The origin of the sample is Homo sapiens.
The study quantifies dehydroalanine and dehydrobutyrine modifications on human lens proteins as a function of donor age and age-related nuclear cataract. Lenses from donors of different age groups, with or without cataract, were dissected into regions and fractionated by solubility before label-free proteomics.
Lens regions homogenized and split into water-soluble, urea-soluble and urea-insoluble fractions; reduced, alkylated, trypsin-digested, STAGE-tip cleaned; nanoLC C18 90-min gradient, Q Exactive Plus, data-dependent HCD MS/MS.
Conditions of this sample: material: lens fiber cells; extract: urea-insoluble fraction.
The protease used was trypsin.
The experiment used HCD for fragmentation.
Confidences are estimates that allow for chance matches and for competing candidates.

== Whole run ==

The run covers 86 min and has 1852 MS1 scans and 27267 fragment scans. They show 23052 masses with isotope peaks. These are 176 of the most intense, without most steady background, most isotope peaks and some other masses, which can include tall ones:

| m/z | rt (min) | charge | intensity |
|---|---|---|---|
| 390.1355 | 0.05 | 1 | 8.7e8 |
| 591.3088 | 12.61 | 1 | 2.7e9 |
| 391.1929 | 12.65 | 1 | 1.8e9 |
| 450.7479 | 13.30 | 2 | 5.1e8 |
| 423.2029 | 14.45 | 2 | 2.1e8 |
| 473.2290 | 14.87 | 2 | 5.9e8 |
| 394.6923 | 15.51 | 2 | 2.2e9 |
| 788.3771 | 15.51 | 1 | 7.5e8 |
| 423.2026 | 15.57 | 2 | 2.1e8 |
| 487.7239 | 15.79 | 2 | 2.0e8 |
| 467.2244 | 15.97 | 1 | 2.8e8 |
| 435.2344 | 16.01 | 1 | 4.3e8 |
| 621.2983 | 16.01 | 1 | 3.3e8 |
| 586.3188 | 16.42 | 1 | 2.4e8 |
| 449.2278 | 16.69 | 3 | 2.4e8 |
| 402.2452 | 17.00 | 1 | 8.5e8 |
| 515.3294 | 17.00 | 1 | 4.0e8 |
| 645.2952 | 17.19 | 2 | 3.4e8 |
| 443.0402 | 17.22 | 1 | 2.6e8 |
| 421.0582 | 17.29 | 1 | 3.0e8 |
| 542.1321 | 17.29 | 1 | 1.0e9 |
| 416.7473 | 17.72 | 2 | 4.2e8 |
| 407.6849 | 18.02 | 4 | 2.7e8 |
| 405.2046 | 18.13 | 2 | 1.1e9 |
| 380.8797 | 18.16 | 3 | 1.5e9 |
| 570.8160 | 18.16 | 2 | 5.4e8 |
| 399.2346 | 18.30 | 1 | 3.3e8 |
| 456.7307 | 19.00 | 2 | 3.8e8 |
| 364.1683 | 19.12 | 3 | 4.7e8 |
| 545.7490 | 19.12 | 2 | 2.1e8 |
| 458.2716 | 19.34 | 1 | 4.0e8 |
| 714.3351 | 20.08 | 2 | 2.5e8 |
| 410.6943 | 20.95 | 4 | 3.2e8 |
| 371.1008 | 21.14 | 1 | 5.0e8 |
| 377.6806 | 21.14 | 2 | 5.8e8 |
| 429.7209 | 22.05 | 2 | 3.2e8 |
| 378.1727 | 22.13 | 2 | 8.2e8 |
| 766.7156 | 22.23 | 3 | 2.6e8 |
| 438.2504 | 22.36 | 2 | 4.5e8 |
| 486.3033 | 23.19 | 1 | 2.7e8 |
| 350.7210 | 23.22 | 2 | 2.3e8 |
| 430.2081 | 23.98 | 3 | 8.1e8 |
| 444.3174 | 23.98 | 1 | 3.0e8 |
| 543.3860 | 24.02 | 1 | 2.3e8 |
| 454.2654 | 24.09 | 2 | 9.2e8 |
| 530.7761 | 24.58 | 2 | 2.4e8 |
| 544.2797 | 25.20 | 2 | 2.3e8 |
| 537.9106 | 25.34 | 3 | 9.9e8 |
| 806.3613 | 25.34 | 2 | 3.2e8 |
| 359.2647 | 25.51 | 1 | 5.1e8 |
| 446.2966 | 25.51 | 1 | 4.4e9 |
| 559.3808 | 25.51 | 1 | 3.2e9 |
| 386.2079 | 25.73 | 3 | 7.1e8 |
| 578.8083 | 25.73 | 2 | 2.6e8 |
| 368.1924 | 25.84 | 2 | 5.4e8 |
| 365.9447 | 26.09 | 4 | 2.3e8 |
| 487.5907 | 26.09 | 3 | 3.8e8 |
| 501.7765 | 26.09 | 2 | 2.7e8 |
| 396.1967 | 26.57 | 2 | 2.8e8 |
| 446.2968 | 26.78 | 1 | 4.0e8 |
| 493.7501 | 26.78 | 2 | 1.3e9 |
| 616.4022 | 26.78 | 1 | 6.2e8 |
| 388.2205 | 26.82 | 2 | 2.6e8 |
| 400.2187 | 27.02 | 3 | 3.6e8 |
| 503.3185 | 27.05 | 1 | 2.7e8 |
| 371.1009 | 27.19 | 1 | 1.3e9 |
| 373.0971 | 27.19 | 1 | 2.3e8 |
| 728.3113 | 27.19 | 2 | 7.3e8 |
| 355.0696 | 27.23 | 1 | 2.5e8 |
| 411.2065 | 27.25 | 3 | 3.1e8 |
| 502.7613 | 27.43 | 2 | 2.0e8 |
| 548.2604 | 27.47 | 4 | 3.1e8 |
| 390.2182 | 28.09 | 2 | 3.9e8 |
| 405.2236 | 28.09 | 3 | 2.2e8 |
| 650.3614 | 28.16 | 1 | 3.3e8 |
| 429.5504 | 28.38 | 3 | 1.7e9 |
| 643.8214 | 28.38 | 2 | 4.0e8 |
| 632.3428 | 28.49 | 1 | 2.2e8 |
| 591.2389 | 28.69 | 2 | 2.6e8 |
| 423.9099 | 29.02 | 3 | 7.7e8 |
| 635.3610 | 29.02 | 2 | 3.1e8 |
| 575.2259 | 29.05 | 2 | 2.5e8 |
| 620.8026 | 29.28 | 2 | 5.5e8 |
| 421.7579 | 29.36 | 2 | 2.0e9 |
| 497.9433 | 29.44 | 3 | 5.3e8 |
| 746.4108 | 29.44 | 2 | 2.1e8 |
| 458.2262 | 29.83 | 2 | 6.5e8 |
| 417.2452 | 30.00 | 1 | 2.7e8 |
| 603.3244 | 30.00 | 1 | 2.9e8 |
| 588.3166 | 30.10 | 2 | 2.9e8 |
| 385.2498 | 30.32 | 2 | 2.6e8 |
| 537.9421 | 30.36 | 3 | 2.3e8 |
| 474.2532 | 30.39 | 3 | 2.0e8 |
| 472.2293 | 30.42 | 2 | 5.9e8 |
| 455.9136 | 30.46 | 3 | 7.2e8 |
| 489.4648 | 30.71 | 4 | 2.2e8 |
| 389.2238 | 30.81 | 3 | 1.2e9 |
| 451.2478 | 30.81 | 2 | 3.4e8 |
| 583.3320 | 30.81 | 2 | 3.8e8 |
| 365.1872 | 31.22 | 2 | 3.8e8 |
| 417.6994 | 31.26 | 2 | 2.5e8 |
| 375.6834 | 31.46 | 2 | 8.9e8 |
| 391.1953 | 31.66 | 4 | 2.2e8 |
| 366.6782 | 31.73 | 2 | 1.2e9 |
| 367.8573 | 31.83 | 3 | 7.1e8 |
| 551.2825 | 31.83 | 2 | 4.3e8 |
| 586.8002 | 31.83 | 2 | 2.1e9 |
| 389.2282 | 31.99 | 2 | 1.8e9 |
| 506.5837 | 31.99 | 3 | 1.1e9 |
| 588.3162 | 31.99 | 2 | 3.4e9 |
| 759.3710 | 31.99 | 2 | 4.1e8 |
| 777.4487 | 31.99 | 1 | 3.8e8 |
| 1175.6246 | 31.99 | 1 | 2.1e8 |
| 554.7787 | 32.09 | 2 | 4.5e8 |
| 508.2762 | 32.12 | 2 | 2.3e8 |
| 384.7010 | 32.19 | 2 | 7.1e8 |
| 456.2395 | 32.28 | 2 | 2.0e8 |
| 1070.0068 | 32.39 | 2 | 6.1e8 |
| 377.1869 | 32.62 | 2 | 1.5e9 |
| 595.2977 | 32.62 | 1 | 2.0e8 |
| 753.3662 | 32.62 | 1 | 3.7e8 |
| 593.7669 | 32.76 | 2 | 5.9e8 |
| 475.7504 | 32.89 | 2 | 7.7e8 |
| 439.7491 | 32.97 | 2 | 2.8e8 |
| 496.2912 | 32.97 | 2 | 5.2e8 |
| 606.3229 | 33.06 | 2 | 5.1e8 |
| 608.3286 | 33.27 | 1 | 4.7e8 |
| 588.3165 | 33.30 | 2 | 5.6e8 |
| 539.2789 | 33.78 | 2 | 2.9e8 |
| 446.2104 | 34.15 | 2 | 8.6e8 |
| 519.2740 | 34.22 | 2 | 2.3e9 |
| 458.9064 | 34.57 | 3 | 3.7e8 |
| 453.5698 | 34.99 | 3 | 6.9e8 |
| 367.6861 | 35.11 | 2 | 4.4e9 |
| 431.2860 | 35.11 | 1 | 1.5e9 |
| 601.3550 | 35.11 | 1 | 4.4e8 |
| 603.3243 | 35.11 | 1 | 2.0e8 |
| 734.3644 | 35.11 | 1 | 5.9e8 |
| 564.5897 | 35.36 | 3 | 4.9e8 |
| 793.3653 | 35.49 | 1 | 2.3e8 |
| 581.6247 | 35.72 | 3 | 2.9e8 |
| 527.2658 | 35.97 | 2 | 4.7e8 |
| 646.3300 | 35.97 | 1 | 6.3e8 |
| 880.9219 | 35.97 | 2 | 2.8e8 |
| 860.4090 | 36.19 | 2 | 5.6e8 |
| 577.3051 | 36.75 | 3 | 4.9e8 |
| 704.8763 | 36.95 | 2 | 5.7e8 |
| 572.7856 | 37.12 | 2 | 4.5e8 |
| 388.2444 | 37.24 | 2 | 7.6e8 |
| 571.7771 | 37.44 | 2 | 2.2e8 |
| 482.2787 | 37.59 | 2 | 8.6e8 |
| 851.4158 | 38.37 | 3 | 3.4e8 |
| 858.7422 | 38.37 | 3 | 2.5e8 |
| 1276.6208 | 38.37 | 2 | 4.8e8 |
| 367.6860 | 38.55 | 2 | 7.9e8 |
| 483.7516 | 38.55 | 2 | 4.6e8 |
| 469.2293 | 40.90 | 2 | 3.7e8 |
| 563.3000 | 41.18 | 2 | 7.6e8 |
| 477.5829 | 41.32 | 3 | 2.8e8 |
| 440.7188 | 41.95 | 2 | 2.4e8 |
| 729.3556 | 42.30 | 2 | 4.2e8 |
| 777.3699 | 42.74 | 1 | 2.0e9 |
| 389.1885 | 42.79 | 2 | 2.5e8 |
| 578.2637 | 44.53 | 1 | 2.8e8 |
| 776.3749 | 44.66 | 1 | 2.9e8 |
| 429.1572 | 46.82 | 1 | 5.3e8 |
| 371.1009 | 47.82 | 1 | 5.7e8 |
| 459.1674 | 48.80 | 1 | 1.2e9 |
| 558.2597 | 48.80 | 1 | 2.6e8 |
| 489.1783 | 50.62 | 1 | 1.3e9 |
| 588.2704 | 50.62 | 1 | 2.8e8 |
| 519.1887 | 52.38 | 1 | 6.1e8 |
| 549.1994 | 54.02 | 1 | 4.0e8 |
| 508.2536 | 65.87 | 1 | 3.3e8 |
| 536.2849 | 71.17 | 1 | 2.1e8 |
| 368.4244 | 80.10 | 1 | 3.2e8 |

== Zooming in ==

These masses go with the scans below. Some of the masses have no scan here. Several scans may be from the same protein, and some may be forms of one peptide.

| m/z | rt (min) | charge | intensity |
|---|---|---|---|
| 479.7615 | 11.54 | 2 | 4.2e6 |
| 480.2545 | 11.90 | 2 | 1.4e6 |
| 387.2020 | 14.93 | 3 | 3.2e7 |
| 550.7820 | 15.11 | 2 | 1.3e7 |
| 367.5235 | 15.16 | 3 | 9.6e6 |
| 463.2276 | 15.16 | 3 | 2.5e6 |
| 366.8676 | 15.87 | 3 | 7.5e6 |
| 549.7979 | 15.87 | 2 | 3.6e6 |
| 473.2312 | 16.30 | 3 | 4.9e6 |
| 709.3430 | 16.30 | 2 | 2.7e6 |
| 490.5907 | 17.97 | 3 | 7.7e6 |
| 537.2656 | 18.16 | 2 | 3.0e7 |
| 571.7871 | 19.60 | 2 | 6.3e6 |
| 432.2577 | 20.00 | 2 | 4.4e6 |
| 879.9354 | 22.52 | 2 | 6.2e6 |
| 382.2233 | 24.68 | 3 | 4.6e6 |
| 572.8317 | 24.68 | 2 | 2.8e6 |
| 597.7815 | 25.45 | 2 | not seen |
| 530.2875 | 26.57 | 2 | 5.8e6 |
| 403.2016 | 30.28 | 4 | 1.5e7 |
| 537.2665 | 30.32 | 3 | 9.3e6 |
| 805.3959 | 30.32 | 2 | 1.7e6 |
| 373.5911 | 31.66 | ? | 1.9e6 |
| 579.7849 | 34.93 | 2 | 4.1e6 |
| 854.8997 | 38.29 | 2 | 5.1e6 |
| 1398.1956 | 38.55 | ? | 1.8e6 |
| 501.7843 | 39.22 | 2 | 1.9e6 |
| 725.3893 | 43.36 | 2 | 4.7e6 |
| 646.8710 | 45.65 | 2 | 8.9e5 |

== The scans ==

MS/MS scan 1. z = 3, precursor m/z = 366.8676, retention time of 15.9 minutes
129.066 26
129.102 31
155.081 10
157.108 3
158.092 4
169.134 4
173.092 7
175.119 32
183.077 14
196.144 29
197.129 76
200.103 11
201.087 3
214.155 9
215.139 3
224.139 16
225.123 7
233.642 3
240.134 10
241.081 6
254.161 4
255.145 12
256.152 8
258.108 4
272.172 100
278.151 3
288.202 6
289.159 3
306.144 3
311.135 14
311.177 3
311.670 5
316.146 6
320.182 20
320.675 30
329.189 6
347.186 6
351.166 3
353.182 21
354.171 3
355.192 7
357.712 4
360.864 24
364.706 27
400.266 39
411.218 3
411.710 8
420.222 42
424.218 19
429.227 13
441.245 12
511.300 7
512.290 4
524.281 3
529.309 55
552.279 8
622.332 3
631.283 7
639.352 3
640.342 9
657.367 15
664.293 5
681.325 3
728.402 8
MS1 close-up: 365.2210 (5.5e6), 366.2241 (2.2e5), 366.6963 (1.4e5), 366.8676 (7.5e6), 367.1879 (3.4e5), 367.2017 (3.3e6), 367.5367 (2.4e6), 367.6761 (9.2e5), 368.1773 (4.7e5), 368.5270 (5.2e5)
Match: QIEAQEKPR (prob. 99%)
From: Spectrin beta chain, non-erythrocytic 1 (SPTBN1, Q01082)
Ion assignments:
y_1-H2O	157.108
y_1-NH3	158.092
internal EA-CO	173.092
y_1	175.119
internal EA-H2O	183.077
internal AQ	200.103
internal EA	201.087
a_2	214.155
b_2-H2O	224.139
b_2-NH3	225.123
y_2-H2O	254.161
y_2-NH3	255.145
y_4-H2O++	256.152
internal QE	258.108
y_2	272.172
y_5-H2O++	320.182
y_5-NH3++	320.675
y_5++	329.189
b_3-H2O	353.182
precursor-H2O+++	360.864
y_6++	364.706
y_3	400.266
y_7-H2O++	420.222
b_4-H2O	424.218
y_7++	429.227
y_4-H2O	511.300
y_4	529.309
b_5-H2O	552.279
y_5-H2O	639.352
y_5-NH3	640.342
y_5	657.367
b_6-H2O	681.325
y_6	728.402

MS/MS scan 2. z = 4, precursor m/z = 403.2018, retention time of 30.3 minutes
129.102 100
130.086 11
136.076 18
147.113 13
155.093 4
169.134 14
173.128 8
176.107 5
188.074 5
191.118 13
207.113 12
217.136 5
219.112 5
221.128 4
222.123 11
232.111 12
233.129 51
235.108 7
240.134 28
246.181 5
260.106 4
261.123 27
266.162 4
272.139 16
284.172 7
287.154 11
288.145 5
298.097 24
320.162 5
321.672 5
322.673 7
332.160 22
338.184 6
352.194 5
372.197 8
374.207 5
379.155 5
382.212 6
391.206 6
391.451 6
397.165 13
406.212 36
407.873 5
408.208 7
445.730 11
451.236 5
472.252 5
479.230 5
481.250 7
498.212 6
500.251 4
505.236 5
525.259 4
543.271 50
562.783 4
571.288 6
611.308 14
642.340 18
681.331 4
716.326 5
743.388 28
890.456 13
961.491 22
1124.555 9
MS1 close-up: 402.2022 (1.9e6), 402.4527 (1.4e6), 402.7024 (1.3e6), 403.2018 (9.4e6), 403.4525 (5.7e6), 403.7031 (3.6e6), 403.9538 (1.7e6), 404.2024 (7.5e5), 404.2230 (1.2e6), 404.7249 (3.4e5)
Match: MEKPYAFTVHC[+57.0215]VK (prob. 99%)
From: Ceramide kinase (CERK, Q8TCT0)
Ion assignments:
y_1-H2O	129.102
y_1-NH3	130.086
immonium Y	136.076
y_1	147.113
b_4-NH3++	235.108
y_2	246.181
y_4++	272.139
internal AFT	320.162
y_5++	321.672
internal PYA	332.160
y_11++++	338.184
y_6++	372.197
internal VHC[+57.0215]	397.165
y_3	406.212
y_10+++	407.873
y_10+++ 13C	408.208
y_7++	445.730
internal PYAF	479.230
y_8++	481.250
internal TVHC[+57.0215]	498.212
b_9-H2O++	525.259
y_4	543.271
y_9++	562.783
y_10++	611.308
y_5	642.340
y_6	743.388
y_7	890.456
y_8	961.491
y_9	1124.555

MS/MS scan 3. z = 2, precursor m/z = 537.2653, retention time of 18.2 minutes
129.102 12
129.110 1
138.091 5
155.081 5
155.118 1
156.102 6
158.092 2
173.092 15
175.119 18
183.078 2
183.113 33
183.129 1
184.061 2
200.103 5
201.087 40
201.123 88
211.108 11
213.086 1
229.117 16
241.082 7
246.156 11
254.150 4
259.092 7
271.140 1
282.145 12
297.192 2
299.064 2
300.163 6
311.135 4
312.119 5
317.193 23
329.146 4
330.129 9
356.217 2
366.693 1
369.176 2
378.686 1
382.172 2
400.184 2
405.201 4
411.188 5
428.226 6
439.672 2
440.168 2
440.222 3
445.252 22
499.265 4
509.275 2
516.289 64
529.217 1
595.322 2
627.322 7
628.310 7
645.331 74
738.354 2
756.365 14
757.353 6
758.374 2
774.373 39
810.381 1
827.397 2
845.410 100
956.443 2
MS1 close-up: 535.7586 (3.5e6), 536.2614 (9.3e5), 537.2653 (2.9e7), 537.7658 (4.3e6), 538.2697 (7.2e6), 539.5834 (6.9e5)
Match: EVAEEAQAAR (prob. 99%)
From: Periaxin (PRX, Q9BXM0)
Ion assignments:
y_1-NH3	158.092
internal AE-CO	173.092
y_1	175.119
internal AE-H2O	183.078
internal AQ	200.103
internal AE	201.087
a_2	201.123
b_2-H2O	211.108
b_2	229.117
internal EE-H2O	241.082
y_2	246.156
internal EE	259.092
internal AQA	271.140
b_3-H2O	282.145
y_3-NH3	300.163
internal EAQ-H2O	311.135
internal AEE-H2O	312.119
y_3	317.193
internal EAQ	329.146
internal AEE	330.129
y_7-H2O++	378.686
internal EAQA	400.184
b_4-H2O	411.188
y_4-NH3	428.226
y_4	445.252
y_5-NH3	499.265
y_5	516.289
y_6-H2O	627.322
y_6-NH3	628.310
y_6	645.331
y_7-H2O	756.365
y_7-NH3	757.353
y_7	774.373
y_8-H2O	827.397
y_8	845.410

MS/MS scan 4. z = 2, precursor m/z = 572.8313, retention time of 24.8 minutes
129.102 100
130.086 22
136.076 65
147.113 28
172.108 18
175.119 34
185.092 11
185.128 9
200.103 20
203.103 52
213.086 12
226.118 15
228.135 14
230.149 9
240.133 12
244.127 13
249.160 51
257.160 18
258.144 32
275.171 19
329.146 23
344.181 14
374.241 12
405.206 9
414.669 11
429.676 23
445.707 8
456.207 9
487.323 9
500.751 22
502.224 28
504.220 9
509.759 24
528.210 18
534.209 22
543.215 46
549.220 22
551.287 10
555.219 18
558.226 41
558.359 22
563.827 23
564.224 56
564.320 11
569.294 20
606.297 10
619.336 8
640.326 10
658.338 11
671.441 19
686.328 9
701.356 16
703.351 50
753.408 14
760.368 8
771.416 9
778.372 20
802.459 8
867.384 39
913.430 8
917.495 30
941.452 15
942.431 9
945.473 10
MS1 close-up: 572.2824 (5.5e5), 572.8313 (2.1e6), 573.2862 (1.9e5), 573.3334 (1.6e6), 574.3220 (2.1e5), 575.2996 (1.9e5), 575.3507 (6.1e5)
Match: ETDKIAIVQK (prob. 99%)
From: Single-pass membrane and coiled-coil domain-containing protein 3 (SMCO3, A2RU48)
Ion assignments:
y_1-H2O	129.102
y_1-NH3	130.086
y_1	147.113
a_2	203.103
b_2-H2O	213.086
y_2-H2O	257.160
y_2-NH3	258.144
y_2	275.171
y_3	374.241
b_4-H2O	456.207
y_4	487.323
y_5	558.359
precursor-H2O++	563.827
precursor-NH3++	564.320
b_5-H2O	569.294
b_6-H2O	640.326
b_6	658.338
y_6	671.441
b_7-H2O	753.408
b_7	771.416

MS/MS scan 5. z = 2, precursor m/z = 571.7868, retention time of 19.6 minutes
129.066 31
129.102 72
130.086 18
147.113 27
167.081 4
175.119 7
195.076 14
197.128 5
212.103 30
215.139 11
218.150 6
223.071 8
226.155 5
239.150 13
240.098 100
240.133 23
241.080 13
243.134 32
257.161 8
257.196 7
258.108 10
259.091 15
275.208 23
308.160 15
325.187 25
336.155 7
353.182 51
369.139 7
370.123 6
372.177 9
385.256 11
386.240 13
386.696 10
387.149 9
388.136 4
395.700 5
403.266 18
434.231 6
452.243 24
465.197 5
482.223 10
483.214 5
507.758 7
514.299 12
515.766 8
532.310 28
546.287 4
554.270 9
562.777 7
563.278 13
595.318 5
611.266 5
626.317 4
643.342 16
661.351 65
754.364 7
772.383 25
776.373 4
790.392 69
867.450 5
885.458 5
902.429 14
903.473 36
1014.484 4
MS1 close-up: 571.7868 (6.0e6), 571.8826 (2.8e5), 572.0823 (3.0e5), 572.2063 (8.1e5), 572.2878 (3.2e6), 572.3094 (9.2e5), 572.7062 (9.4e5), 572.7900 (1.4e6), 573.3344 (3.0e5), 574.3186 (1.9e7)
Match: [-17.0265]-QQLEEEQKK (prob. 99%)
From: Ceramide kinase (CERK, Q8TCT0)
Ion assignments:
y_1-H2O	129.102
y_1-NH3	130.086
y_1	147.113
a_2	212.103
internal LE-CO	215.139
b_2-NH3	223.071
b_2	240.098
internal EE-H2O	241.080
internal LE	243.134
internal QK	257.161
y_2-H2O	257.196
internal EQ	258.108
internal EE	259.091
y_2	275.208
a_3	325.187
b_3-NH3	336.155
b_3	353.182
internal EEQ-H2O	369.139
internal EEE-H2O	370.123
internal LEE	372.177
y_3-H2O	385.256
y_3-NH3	386.240
y_6-H2O++	386.696
internal EEQ	387.149
internal EEE	388.136
y_6++	395.700
y_3	403.266
y_7++	452.243
b_4-NH3	465.197
b_4	482.223
y_8-NH3++	507.758
y_4-H2O	514.299
y_4	532.310
precursor-H2O++	562.777
precursor-NH3++	563.278
b_5	611.266
y_5-H2O	643.342
y_5	661.351
y_6-H2O	772.383
y_6	790.392
y_7	903.473

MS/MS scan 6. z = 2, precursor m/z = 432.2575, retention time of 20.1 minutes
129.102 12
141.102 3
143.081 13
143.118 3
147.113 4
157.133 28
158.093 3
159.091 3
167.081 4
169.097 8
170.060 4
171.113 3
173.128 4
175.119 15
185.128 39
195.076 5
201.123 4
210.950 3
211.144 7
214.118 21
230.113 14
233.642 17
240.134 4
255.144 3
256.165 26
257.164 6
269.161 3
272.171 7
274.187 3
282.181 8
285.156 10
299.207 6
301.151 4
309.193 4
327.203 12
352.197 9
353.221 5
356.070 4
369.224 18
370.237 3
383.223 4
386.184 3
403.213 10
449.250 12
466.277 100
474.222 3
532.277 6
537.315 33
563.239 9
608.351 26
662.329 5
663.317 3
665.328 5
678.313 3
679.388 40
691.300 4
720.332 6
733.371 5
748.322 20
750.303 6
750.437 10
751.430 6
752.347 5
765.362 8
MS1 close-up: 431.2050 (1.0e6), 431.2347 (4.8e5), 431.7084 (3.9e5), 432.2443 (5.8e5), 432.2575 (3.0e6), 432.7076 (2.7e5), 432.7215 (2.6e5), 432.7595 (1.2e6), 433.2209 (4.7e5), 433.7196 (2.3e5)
Match: LAAAAPPPR (prob. 99%)
From: Periaxin (PRX, Q9BXM0)
Ion assignments:
internal AP-CO	141.102
internal AA	143.081
a_2	157.133
y_1-NH3	158.093
internal AP	169.097
y_1	175.119
b_2	185.128
internal AAA	214.118
y_4++	233.642
internal AAP	240.134
y_2-NH3	255.144
b_3	256.165
y_5++	269.161
y_2	272.171
internal AAAA	285.156
a_4	299.207
b_4-H2O	309.193
b_4	327.203
y_3-NH3	352.197
y_3	369.224
y_4-NH3	449.250
y_4	466.277
y_5	537.315
y_6	608.351
y_7	679.388

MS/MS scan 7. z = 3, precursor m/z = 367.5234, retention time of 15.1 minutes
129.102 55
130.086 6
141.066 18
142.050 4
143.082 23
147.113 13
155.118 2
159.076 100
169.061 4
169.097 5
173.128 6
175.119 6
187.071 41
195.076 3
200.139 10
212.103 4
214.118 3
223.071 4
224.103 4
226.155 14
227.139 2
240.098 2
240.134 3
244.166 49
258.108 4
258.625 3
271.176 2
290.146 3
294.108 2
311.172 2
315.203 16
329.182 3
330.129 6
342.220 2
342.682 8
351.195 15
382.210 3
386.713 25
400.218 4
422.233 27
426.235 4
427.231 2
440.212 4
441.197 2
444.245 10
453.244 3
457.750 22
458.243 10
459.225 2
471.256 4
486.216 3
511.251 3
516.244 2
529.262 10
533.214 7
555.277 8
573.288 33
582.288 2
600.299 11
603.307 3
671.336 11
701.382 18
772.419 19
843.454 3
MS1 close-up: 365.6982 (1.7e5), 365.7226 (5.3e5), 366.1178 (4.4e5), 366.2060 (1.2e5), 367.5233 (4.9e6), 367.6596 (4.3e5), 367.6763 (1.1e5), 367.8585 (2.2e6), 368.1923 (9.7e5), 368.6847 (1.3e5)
Match: DAAAAKEEAPK (prob. 99%)
From: Brain acid soluble protein 1 (BASP1, P80723)
Ion assignments:
y_1-H2O	129.102
y_1-NH3	130.086
internal AA	143.082
y_1	147.113
a_2	159.076
b_2-H2O	169.061
internal AP	169.097
b_2	187.071
internal AK	200.139
internal AAA	214.118
y_2-H2O	226.155
y_2-NH3	227.139
b_3-H2O	240.098
y_2	244.166
b_3	258.108
internal AAK	271.176
y_3	315.203
y_10+++	329.182
internal EEA	330.129
y_6-NH3++	342.682
y_6++	351.195
y_7++	386.713
internal AAKE	400.218
y_8++	422.233
y_4-H2O	426.235
y_4	444.245
y_9++	457.750
b_6-NH3	511.251
y_5-H2O	555.277
y_5	573.288
y_6	701.382
y_7	772.419
y_8	843.454

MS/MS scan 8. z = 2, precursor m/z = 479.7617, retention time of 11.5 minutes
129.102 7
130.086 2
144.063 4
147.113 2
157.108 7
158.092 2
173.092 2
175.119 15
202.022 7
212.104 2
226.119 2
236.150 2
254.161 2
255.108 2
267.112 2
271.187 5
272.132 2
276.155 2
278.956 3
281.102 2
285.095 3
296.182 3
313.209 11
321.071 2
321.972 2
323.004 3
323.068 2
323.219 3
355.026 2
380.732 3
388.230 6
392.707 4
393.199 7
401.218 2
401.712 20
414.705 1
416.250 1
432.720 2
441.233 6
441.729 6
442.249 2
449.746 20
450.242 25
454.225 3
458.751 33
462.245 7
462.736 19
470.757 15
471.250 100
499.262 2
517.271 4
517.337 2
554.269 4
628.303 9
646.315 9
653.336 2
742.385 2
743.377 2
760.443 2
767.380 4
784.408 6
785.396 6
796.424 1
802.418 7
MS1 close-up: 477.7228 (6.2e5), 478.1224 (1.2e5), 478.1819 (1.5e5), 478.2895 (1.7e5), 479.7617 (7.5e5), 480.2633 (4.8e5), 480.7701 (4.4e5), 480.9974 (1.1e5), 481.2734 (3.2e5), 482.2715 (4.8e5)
Match: RREEVNR (prob. 99%)
From: Single-pass membrane and coiled-coil domain-containing protein 3 (SMCO3, A2RU48)
Ion assignments:
y_1-H2O	157.108
y_1-NH3	158.092
y_1	175.119
y_2-NH3	272.132
b_2-NH3	296.182
b_2	313.209
y_3	388.230
b_6++	392.707
y_6-NH3++	393.199
y_6++	401.712
b_3	442.249
precursor-H2O++	470.757
precursor-NH3++	471.250
y_4-H2O	499.262
y_4	517.271
b_4-NH3	554.269
y_5-H2O	628.303
y_5	646.315
b_5-NH3	653.336
b_6-NH3	767.380
b_6	784.408
y_6-NH3	785.396
y_6	802.418

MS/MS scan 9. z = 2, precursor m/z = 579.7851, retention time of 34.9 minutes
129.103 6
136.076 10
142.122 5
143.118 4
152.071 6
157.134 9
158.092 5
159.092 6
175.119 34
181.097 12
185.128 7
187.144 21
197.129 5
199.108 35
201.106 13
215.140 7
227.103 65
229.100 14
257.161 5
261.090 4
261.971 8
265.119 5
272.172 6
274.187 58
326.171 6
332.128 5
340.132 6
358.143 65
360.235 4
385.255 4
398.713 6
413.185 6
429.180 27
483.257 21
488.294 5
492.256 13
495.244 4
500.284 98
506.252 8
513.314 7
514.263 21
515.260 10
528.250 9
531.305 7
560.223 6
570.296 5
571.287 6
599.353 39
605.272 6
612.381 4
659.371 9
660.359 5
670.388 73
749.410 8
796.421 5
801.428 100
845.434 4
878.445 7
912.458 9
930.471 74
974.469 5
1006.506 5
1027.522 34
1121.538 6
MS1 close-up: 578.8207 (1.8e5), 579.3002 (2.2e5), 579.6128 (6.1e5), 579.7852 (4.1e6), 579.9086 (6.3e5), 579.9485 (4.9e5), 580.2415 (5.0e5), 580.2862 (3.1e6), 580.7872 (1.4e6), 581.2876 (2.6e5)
Match: MPEMAVPEVR (prob. 99%)
From: Periaxin (PRX, Q9BXM0)
Ion assignments:
y_1-NH3	158.092
y_1	175.119
internal VP	197.129
internal PE-CO	199.108
a_2	201.106
internal PE	227.103
b_2	229.100
y_2-NH3	257.161
internal EM	261.090
y_2	274.187
internal VPE	326.171
internal EMA	332.128
b_3-H2O	340.132
b_3	358.143
internal PEMA	429.180
y_4-NH3	483.257
y_4	500.284
y_9++	514.263
internal PEMAV	528.250
b_5	560.223
y_5	599.353
y_6	670.388
y_7	801.428
y_8-H2O	912.458
y_8	930.471
y_9	1027.522

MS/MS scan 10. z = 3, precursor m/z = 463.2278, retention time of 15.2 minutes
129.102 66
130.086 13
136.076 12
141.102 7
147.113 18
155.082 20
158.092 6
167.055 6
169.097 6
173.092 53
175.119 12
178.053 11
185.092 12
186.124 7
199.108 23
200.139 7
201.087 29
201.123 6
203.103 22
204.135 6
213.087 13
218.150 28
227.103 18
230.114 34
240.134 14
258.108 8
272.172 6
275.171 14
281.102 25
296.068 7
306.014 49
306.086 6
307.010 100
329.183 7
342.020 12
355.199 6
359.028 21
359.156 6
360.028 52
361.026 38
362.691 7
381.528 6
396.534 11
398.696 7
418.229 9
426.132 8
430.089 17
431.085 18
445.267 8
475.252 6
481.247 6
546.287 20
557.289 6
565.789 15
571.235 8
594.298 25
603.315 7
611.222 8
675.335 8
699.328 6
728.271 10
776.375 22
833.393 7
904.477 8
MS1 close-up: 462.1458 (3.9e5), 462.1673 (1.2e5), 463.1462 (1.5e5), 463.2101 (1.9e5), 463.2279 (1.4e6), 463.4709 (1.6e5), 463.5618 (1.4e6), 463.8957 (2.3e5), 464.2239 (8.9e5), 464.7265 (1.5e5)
Match: [+57.0215]-AEPEKTEGAAEAK (prob. 55%) or AEPE[+57.0215]KTEGAAEAK (prob. 10%) or AEPEK[+57.0215]TEGAAEAK (prob. 5%) or another sequence or form (prob. 30%)
From: Brain acid soluble protein 1 (BASP1, P80723), if the peptide is right
Ion assignments under the best match:
y_1-H2O	129.102
y_1-NH3	130.086
y_1	147.113
y_2-H2O	200.139
y_2-NH3	201.123
y_2	218.150
a_2	230.114
b_2	258.108
y_3-H2O	329.183
internal PEK	355.199
internal TEGA	359.156
y_4	418.229
y_6	546.287
y_11++	565.789
y_7	675.335
y_8	776.375
y_9	904.477

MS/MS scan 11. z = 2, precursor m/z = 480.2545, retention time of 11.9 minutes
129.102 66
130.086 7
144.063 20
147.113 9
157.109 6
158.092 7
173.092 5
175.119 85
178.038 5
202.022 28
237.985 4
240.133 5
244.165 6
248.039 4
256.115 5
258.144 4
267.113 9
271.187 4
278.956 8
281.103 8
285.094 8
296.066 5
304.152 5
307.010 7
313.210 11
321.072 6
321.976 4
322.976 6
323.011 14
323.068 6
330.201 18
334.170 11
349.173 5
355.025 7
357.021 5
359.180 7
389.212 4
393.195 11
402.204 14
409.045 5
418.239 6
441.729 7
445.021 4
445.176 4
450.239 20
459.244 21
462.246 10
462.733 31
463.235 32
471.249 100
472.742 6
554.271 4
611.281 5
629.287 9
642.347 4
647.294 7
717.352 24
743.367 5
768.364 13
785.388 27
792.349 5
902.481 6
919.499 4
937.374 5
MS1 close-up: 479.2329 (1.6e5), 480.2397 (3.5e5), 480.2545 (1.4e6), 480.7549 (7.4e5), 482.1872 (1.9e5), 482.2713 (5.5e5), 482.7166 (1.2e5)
Compared with scan 8, this peptide measures about 0.99 Da heavier. Recurring here: that scan's b_2 and y_1. Shifted by that mass, divided by the ion's charge: that scan's b_6 to 785.388, b_6++ to 393.195, y_3 to 389.212, y_5 to 647.294, y_6++ to 402.204.
Match: RREEVN[+0.9840]R (prob. 95%)
From: Single-pass membrane and coiled-coil domain-containing protein 3 (SMCO3, A2RU48)
Ion assignments:
y_1-H2O	157.109
y_1-NH3	158.092
y_1	175.119
b_2	313.210
y_3	389.212
b_6++	393.195
y_6++	402.204
precursor-H2O++	471.249
b_4-NH3	554.271
y_5-H2O	629.287
y_5	647.294
b_6-NH3	768.364
b_6	785.388

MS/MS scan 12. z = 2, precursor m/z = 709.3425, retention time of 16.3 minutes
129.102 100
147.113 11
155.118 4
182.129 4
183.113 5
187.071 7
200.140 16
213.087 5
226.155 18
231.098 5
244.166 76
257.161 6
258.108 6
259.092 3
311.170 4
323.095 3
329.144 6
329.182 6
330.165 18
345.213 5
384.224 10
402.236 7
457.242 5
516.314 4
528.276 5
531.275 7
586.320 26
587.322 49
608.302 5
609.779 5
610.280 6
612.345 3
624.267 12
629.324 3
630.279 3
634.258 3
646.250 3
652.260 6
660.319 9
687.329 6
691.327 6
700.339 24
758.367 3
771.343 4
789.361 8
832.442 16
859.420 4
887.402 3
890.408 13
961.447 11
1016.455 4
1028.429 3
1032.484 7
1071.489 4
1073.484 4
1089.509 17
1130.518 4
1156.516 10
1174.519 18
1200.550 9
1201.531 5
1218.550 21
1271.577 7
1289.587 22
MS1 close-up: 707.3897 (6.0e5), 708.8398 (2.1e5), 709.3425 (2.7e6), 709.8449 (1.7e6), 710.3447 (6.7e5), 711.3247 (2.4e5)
Match: KAEGAATEEEGTPK (prob. 99%)
From: Brain acid soluble protein 1 (BASP1, P80723)
Ion assignments:
y_1-H2O	129.102
y_1	147.113
b_2-H2O	182.129
b_2-NH3	183.113
internal EG	187.071
b_2	200.140
internal TE-H2O	213.087
y_2-H2O	226.155
internal TE	231.098
y_2	244.166
internal AEG	258.108
internal EE	259.092
b_3-H2O	311.170
internal AEGA	329.144
b_3	329.182
y_3	345.213
y_4-H2O	384.224
y_4	402.236
b_5	457.242
b_6	528.276
y_5	531.275
y_12++	609.779
y_12++ 13C	610.280
b_7	629.324
y_6	660.319
precursor-H2O++	700.339
b_8	758.367
y_7-H2O	771.343
y_7	789.361
a_9	859.420
b_9	887.402
y_8	890.408
y_9	961.447
b_10	1016.455
y_10	1032.484
y_11-H2O	1071.489
b_11	1073.484
y_11	1089.509
b_12-H2O	1156.516
b_12	1174.519
y_12-H2O	1200.550
y_12-NH3	1201.531
y_12	1218.550
b_13	1271.577
y_13	1289.587

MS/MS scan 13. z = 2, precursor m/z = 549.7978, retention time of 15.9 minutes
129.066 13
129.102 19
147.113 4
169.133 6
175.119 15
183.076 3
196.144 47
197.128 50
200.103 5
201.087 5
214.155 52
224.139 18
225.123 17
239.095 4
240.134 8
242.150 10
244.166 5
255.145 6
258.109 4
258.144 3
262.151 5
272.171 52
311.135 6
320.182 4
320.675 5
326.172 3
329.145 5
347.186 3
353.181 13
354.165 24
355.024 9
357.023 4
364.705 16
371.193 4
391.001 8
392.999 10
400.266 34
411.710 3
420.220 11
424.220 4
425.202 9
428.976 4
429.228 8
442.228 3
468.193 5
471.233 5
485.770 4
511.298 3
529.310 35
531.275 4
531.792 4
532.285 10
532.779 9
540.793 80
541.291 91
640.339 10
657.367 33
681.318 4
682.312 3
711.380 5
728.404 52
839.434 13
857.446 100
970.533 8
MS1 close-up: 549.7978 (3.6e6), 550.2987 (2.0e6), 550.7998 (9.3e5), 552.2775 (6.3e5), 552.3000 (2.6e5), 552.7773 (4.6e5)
The same neutral mass as scan 1, in a different charge state and at about the same time. Shared peaks include that scan's y_1, y_2, y_3, y_4, y_5, y_6, y_6++ and y_7++.
Match: QIEAQEKPR (prob. 99%)
From: Spectrin beta chain, non-erythrocytic 1 (SPTBN1, Q01082)
Ion assignments:
y_1	175.119
internal EA-H2O	183.076
internal AQ	200.103
internal EA	201.087
a_2	214.155
b_2-H2O	224.139
b_2-NH3	225.123
internal EK-H2O	240.134
b_2	242.150
y_2-NH3	255.145
internal QE	258.109
internal EK	258.144
y_2	272.171
internal EAQ-H2O	311.135
y_5-H2O++	320.182
y_5-NH3++	320.675
internal EAQ	329.145
b_3-H2O	353.181
b_3-NH3	354.165
y_6++	364.705
b_3	371.193
y_3	400.266
y_7-H2O++	420.220
b_4-H2O	424.220
b_4-NH3	425.202
y_7++	429.228
b_4	442.228
y_8++	485.770
y_4-H2O	511.298
y_4	529.310
precursor-H2O++	540.793
precursor-H2O++ 13C	541.291
y_5-NH3	640.339
y_5	657.367
b_6-H2O	681.318
y_6-NH3	711.380
y_6	728.404
y_7-H2O	839.434
y_7	857.446
y_8	970.533

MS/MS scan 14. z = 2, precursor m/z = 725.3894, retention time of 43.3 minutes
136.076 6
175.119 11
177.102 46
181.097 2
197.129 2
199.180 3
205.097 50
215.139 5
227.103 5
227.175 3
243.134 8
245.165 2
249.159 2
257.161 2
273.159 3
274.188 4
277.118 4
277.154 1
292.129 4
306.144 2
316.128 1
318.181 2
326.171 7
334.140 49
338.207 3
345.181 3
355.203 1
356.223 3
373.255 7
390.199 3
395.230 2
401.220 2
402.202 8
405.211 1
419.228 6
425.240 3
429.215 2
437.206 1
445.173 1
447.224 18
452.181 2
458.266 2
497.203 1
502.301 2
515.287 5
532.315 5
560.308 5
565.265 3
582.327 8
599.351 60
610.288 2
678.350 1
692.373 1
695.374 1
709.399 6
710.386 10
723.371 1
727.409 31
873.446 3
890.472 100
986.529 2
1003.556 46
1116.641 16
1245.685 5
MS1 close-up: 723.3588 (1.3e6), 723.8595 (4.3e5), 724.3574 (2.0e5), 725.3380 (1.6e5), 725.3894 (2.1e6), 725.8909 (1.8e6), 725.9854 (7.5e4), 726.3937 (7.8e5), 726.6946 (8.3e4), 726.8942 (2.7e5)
Match: GFELLYQPEVVR (prob. 99%)
From: Splicing regulator ARVCF (ARVCF, O00192)
Ion assignments:
immonium Y	136.076
y_1	175.119
a_2	177.102
internal LL-CO	199.180
b_2	205.097
internal EL-CO	215.139
internal PE	227.103
internal LL	227.175
internal EL	243.134
internal LY-CO	249.159
y_2-NH3	257.161
y_2	274.188
internal FE	277.118
internal LY	277.154
internal YQ	292.129
a_3	306.144
b_3-H2O	316.128
internal PEV	326.171
b_3	334.140
y_6-H2O++	355.203
y_3	373.255
internal LYQ	405.211
a_4	419.228
internal PEVV	425.240
b_4-H2O	429.215
b_4	447.224
y_4	502.301
a_5	532.315
b_5	560.308
y_5-NH3	582.327
y_5	599.351
a_6	695.374
y_6-H2O	709.399
y_6-NH3	710.386
b_6	723.371
y_6	727.409
y_7-NH3	873.446
y_7	890.472
y_8-NH3	986.529
y_8	1003.556
y_9	1116.641
y_10	1245.685

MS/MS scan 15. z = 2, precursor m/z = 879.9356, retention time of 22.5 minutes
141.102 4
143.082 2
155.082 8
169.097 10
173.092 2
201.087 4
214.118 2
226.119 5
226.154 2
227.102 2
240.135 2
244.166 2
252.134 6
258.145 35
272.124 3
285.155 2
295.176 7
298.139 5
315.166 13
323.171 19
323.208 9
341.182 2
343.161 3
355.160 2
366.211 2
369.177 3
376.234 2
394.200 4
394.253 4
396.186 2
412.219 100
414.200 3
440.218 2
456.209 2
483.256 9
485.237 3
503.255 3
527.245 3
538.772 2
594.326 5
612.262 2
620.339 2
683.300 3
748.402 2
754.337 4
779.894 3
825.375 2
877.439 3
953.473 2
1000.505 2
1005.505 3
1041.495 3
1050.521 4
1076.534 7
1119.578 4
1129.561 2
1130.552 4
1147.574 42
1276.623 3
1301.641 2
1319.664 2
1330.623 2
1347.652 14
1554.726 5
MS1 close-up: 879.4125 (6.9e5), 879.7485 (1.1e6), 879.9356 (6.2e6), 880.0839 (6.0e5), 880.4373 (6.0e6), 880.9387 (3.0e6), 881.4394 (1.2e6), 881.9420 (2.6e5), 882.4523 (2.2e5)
Match: AEPPKAPEQEQAAPGPAA (prob. 80%) or AEPPKAPEQQEAAPGPAA (prob. 5%)
From: Brain acid soluble protein 1 (BASP1, P80723), if the peptide is right
Ion assignments under the best match:
internal AP-CO	141.102
y_2-H2O	143.082
internal PG	155.082
internal AP	169.097
a_2	173.092
b_2	201.087
internal APG	226.119
internal PK	226.154
internal EP	227.102
y_3-H2O	240.135
internal PGP	252.134
y_3	258.145
b_3	298.139
y_4	315.166
internal APGP	323.171
internal PPK	323.208
internal PEQ	355.160
y_5	412.219
y_6	483.256
b_6	594.326
internal PEQEQ	612.262
internal PPKAPE	620.339
internal PEQEQA	683.300
y_16++	779.894
b_12	1276.623
a_13	1319.664
b_13-NH3	1330.623
b_13	1347.652

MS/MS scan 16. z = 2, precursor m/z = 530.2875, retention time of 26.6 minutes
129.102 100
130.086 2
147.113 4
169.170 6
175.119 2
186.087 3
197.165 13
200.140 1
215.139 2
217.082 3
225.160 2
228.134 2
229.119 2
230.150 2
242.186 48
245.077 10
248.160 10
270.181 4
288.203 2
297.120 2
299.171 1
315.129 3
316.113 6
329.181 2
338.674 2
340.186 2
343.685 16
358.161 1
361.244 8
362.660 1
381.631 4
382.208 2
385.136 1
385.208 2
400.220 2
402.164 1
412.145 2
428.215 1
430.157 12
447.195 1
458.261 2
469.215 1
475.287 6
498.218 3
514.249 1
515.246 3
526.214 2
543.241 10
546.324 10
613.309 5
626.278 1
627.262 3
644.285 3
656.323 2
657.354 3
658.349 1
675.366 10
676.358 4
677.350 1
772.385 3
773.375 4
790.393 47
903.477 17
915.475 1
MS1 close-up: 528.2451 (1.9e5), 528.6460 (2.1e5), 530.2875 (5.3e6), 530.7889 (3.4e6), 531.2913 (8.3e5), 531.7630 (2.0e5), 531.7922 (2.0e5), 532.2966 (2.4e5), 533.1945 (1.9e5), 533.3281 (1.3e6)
Match: not identified

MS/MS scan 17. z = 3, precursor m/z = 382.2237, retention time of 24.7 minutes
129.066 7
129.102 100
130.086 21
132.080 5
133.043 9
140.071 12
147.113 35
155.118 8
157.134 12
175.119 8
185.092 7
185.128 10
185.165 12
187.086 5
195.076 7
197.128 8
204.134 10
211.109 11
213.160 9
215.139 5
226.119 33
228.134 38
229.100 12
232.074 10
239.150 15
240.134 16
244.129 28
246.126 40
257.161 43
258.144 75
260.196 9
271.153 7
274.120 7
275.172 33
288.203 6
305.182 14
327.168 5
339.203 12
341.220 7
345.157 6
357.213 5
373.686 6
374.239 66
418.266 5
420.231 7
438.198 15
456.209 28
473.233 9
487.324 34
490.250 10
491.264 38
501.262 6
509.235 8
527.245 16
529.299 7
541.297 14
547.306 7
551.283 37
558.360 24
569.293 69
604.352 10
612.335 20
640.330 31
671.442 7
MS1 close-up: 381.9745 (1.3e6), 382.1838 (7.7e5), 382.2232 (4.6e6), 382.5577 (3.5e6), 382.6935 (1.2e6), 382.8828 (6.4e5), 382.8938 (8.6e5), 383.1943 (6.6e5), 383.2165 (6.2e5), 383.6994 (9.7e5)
The same neutral mass as scan 4, at another charge and at about the same time. Recurring here: scan 4's y_1, y_2, y_3, y_4, y_5 and y_6.
Match: ETDKIAIVQK (prob. 99%)
From: Single-pass membrane and coiled-coil domain-containing protein 3 (SMCO3, A2RU48)
Ion assignments:
y_1-H2O	129.102
y_1-NH3	130.086
y_1	147.113
b_4-NH3++	229.100
y_2-H2O	257.161
y_2-NH3	258.144
y_2	275.172
internal IVQ	341.220
y_3-NH3	357.213
y_3	374.239
b_4-H2O	456.209
y_4	487.324
b_9-NH3++	491.264
y_5	558.360
b_5-H2O	569.293
b_6-H2O	640.330
y_6	671.442

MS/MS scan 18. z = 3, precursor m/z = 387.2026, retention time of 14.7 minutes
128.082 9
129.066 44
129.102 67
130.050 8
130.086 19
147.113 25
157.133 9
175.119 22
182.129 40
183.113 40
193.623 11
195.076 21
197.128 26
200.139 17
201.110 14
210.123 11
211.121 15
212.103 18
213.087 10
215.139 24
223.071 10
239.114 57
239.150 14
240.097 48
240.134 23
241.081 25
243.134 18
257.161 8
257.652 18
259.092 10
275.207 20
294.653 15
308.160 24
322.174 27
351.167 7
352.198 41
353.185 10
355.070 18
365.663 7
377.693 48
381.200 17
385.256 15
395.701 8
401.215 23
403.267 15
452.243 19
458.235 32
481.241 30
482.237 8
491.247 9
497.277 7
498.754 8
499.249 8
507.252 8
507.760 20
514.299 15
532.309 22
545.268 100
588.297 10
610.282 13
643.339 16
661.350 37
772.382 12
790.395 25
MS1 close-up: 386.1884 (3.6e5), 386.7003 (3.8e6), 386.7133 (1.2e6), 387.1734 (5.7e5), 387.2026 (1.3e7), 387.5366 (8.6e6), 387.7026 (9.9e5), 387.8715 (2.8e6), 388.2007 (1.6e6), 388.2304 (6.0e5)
Compared with scan 5, the neutral mass is about 17.03 Da heavier. Recurring here: scan 5's y_1, y_2, y_3, y_4, y_5, y_6, y_6++ and y_7++. Moved by the same mass: that scan's b_4 to 499.249.
Match: QQLEEEQKK (prob. 99%)
From: Ceramide kinase (CERK, Q8TCT0)
Ion assignments:
y_1-H2O	129.102
y_1-NH3	130.086
y_1	147.113
y_3-NH3++	193.623
b_2-H2O	239.114
b_2-NH3	240.097
y_4-H2O++	257.652
y_2	275.207
y_5-H2O++	322.174
b_3-H2O	352.198
b_3-NH3	353.185
precursor-H2O+++	381.200
y_3-H2O	385.256
y_6++	395.701
y_3	403.267
y_7++	452.243
b_4-H2O	481.241
b_4	499.249
b_8++	507.252
y_8-NH3++	507.760
y_4-H2O	514.299
y_4	532.309
b_5-H2O	610.282
y_5-H2O	643.339
y_5	661.350
y_6-H2O	772.382
y_6	790.395

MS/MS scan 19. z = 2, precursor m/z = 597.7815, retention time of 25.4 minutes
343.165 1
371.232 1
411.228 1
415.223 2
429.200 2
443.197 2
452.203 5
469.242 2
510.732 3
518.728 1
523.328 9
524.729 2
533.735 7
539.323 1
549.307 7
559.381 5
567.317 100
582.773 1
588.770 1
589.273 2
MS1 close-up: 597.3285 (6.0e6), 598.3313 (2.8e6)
Match: no confident match

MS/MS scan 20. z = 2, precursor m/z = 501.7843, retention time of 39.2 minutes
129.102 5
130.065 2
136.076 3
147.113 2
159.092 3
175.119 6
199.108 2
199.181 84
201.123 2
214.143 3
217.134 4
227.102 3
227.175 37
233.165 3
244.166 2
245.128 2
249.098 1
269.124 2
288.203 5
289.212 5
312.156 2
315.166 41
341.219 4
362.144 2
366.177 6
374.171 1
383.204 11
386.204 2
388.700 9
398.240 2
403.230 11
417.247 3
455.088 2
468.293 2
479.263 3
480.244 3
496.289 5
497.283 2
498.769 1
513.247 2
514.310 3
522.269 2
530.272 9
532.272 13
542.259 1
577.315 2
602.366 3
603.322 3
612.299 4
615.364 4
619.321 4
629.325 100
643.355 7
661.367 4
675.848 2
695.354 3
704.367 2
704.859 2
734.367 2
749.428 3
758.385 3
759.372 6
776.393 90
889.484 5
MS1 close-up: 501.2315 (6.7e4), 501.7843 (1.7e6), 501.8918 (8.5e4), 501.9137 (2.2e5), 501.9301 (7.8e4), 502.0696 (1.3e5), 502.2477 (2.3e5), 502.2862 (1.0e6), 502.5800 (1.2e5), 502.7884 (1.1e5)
Match: LIFPERID (prob. 99%)
From: TIP41-like protein (TIPRL, O75663)
Ion assignments:
internal PE-CO	199.108
a_2	199.181
internal FP-CO	217.134
internal PE	227.102
b_2	227.175
internal FP	245.128
y_5++	315.166
internal FPE	374.171
internal PER	383.204
y_3-NH3	386.204
y_6++	388.700
y_3	403.230
internal PERI	496.289
internal FPER	530.272
y_4	532.272
y_5-NH3	612.299
y_5	629.325
y_6-H2O	758.385
y_6-NH3	759.372
y_6	776.393
y_7	889.484

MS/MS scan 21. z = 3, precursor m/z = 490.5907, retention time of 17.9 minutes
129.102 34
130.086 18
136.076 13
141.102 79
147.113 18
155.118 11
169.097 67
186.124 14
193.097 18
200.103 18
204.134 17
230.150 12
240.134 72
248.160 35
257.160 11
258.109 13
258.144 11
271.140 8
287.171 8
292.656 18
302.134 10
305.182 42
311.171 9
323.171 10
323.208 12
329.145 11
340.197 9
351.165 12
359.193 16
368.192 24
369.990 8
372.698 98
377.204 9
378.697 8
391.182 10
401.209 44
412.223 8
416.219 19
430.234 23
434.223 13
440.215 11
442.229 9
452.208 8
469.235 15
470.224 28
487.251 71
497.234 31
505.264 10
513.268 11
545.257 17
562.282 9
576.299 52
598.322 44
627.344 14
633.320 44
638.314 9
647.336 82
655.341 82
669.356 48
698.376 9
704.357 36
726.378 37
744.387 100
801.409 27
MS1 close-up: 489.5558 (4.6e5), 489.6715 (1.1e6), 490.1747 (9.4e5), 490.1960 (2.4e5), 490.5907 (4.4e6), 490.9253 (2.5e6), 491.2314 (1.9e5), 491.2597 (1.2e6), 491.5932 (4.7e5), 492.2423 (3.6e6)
Match: [+57.0215]-KTEAPAAPAAQETK (prob. 75%) or K[+57.0215]TEAPAAPAAQETK (prob. 10%)
From: Brain acid soluble protein 1 (BASP1, P80723)
Ion assignments under the best match:
y_1-H2O	129.102
y_1-NH3	130.086
internal AP-CO	141.102
y_1	147.113
internal AP	169.097
b_1	186.124
internal AQ	200.103
y_2-H2O	230.150
internal APA	240.134
y_2	248.160
internal QE	258.109
internal AAQ	271.140
b_2	287.171
b_5++	292.656
internal TEA	302.134
internal APAA	311.171
internal AQE	329.145
y_3-H2O	359.193
internal PAAQ	368.192
y_7++	372.698
y_3	377.204
b_8++	412.223
b_4-H2O	469.235
b_4-NH3	470.224
b_4	487.251
internal PAAQE	497.234
y_4	505.264
y_5	576.299
a_6	627.344
b_6-NH3	638.314
y_6	647.336
b_6	655.341
b_7	726.378
y_7	744.387

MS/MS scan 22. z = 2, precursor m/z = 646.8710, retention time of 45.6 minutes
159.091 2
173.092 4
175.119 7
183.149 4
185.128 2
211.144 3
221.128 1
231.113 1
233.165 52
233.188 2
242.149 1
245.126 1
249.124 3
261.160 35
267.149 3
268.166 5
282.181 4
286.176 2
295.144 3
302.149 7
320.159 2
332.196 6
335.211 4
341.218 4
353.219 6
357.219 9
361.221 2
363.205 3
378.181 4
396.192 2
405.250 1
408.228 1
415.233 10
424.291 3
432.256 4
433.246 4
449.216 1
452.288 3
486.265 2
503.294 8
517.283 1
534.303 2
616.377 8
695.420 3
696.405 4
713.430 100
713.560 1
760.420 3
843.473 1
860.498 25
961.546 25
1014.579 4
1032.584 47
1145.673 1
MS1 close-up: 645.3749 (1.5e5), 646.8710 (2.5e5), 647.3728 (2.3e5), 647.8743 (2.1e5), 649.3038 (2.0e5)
Match: FLATFPLAAVSR (prob. 99%)
From: Receptor-type tyrosine-protein phosphatase U (PTPRU, Q92729)
Ion assignments:
internal AT	173.092
y_1	175.119
internal PL-CO	183.149
internal LA	185.128
internal PL	211.144
internal TF-CO	221.128
internal TF-H2O	231.113
a_2	233.165
internal AAV	242.149
y_2-NH3	245.126
internal TF	249.124
b_2	261.160
internal LAT-H2O	268.166
internal PLA	282.181
internal LAT	286.176
internal ATF-H2O	302.149
internal ATF	320.159
b_3	332.196
internal PLAA	353.219
y_7++	357.219
y_3	361.221
a_4	405.250
b_4-H2O	415.233
y_4	432.256
b_4	433.246
internal PLAAV	452.288
y_5-NH3	486.265
y_5	503.294
y_6	616.377
y_7-H2O	695.420
y_7-NH3	696.405
y_7	713.430
b_8-H2O	843.473
y_8	860.498
y_9	961.546
y_10-H2O	1014.579
y_10	1032.584
y_11	1145.673

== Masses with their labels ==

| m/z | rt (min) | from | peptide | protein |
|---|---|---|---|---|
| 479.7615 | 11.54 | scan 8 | RREEVNR | SMCO3 |
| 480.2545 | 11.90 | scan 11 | RREEVN[+0.9840]R | SMCO3 |
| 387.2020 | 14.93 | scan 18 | QQLEEEQKK | CERK |
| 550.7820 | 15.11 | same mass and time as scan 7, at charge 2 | DAAAAKEEAPK | BASP1 |
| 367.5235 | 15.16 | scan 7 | DAAAAKEEAPK | BASP1 |
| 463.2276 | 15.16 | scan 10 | [+57.0215]-AEPEKTEGAAEAK (uncertain) | BASP1, if the peptide is right |
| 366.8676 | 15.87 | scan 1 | QIEAQEKPR | SPTBN1 |
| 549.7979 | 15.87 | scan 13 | QIEAQEKPR | SPTBN1 |
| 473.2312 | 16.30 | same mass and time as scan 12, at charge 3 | KAEGAATEEEGTPK | BASP1 |
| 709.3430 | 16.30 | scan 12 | KAEGAATEEEGTPK | BASP1 |
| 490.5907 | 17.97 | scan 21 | [+57.0215]-KTEAPAAPAAQETK (site uncertain) | BASP1 |
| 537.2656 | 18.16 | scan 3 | EVAEEAQAAR | PRX |
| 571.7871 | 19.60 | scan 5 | [-17.0265]-QQLEEEQKK | CERK |
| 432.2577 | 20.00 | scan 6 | LAAAAPPPR | PRX |
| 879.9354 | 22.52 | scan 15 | AEPPKAPEQEQAAPGPAA (uncertain) | BASP1, if the peptide is right |
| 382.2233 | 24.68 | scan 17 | ETDKIAIVQK | SMCO3 |
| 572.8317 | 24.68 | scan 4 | ETDKIAIVQK | SMCO3 |
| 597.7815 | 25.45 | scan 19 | unlabelled | - |
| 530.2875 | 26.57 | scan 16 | unlabelled | - |
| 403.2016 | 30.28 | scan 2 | MEKPYAFTVHC[+57.0215]VK | CERK |
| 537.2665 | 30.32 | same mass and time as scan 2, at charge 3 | MEKPYAFTVHC[+57.0215]VK | CERK |
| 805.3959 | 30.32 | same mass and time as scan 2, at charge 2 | MEKPYAFTVHC[+57.0215]VK | CERK |
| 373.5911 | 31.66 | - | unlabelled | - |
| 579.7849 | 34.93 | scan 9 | MPEMAVPEVR | PRX |
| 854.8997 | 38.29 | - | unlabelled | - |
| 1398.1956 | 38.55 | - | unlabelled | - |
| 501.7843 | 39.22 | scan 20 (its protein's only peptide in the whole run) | LIFPERID | TIPRL (rests on one peptide) |
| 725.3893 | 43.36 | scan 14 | GFELLYQPEVVR | ARVCF |
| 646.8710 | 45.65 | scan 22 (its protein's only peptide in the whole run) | FLATFPLAAVSR | PTPRU (rests on one peptide) |

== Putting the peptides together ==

- Scans 2, 5 and 18: 2 peptides of Ceramide kinase (CERK, Q8TCT0). These scans cover residues 78-90 and 359-367 of its 537 residues.
- Scans 3, 6 and 9: 3 peptides of Periaxin (PRX, Q9BXM0). These scans cover residues 197-215 and 670-679 of its 1461 residues.
- Scans 4, 8, 11 and 17: 2 peptides of Single-pass membrane and coiled-coil domain-containing protein 3 (SMCO3, A2RU48). These scans cover residues 14-20 and 106-115 of its 225 residues.
- Scans 7, 12 and 21: 3 peptides of Brain acid soluble protein 1 (BASP1, P80723). These scans cover residues 25-38, 74-84 and 150-163 of its 227 residues. Scans 10 and 15 may belong here too.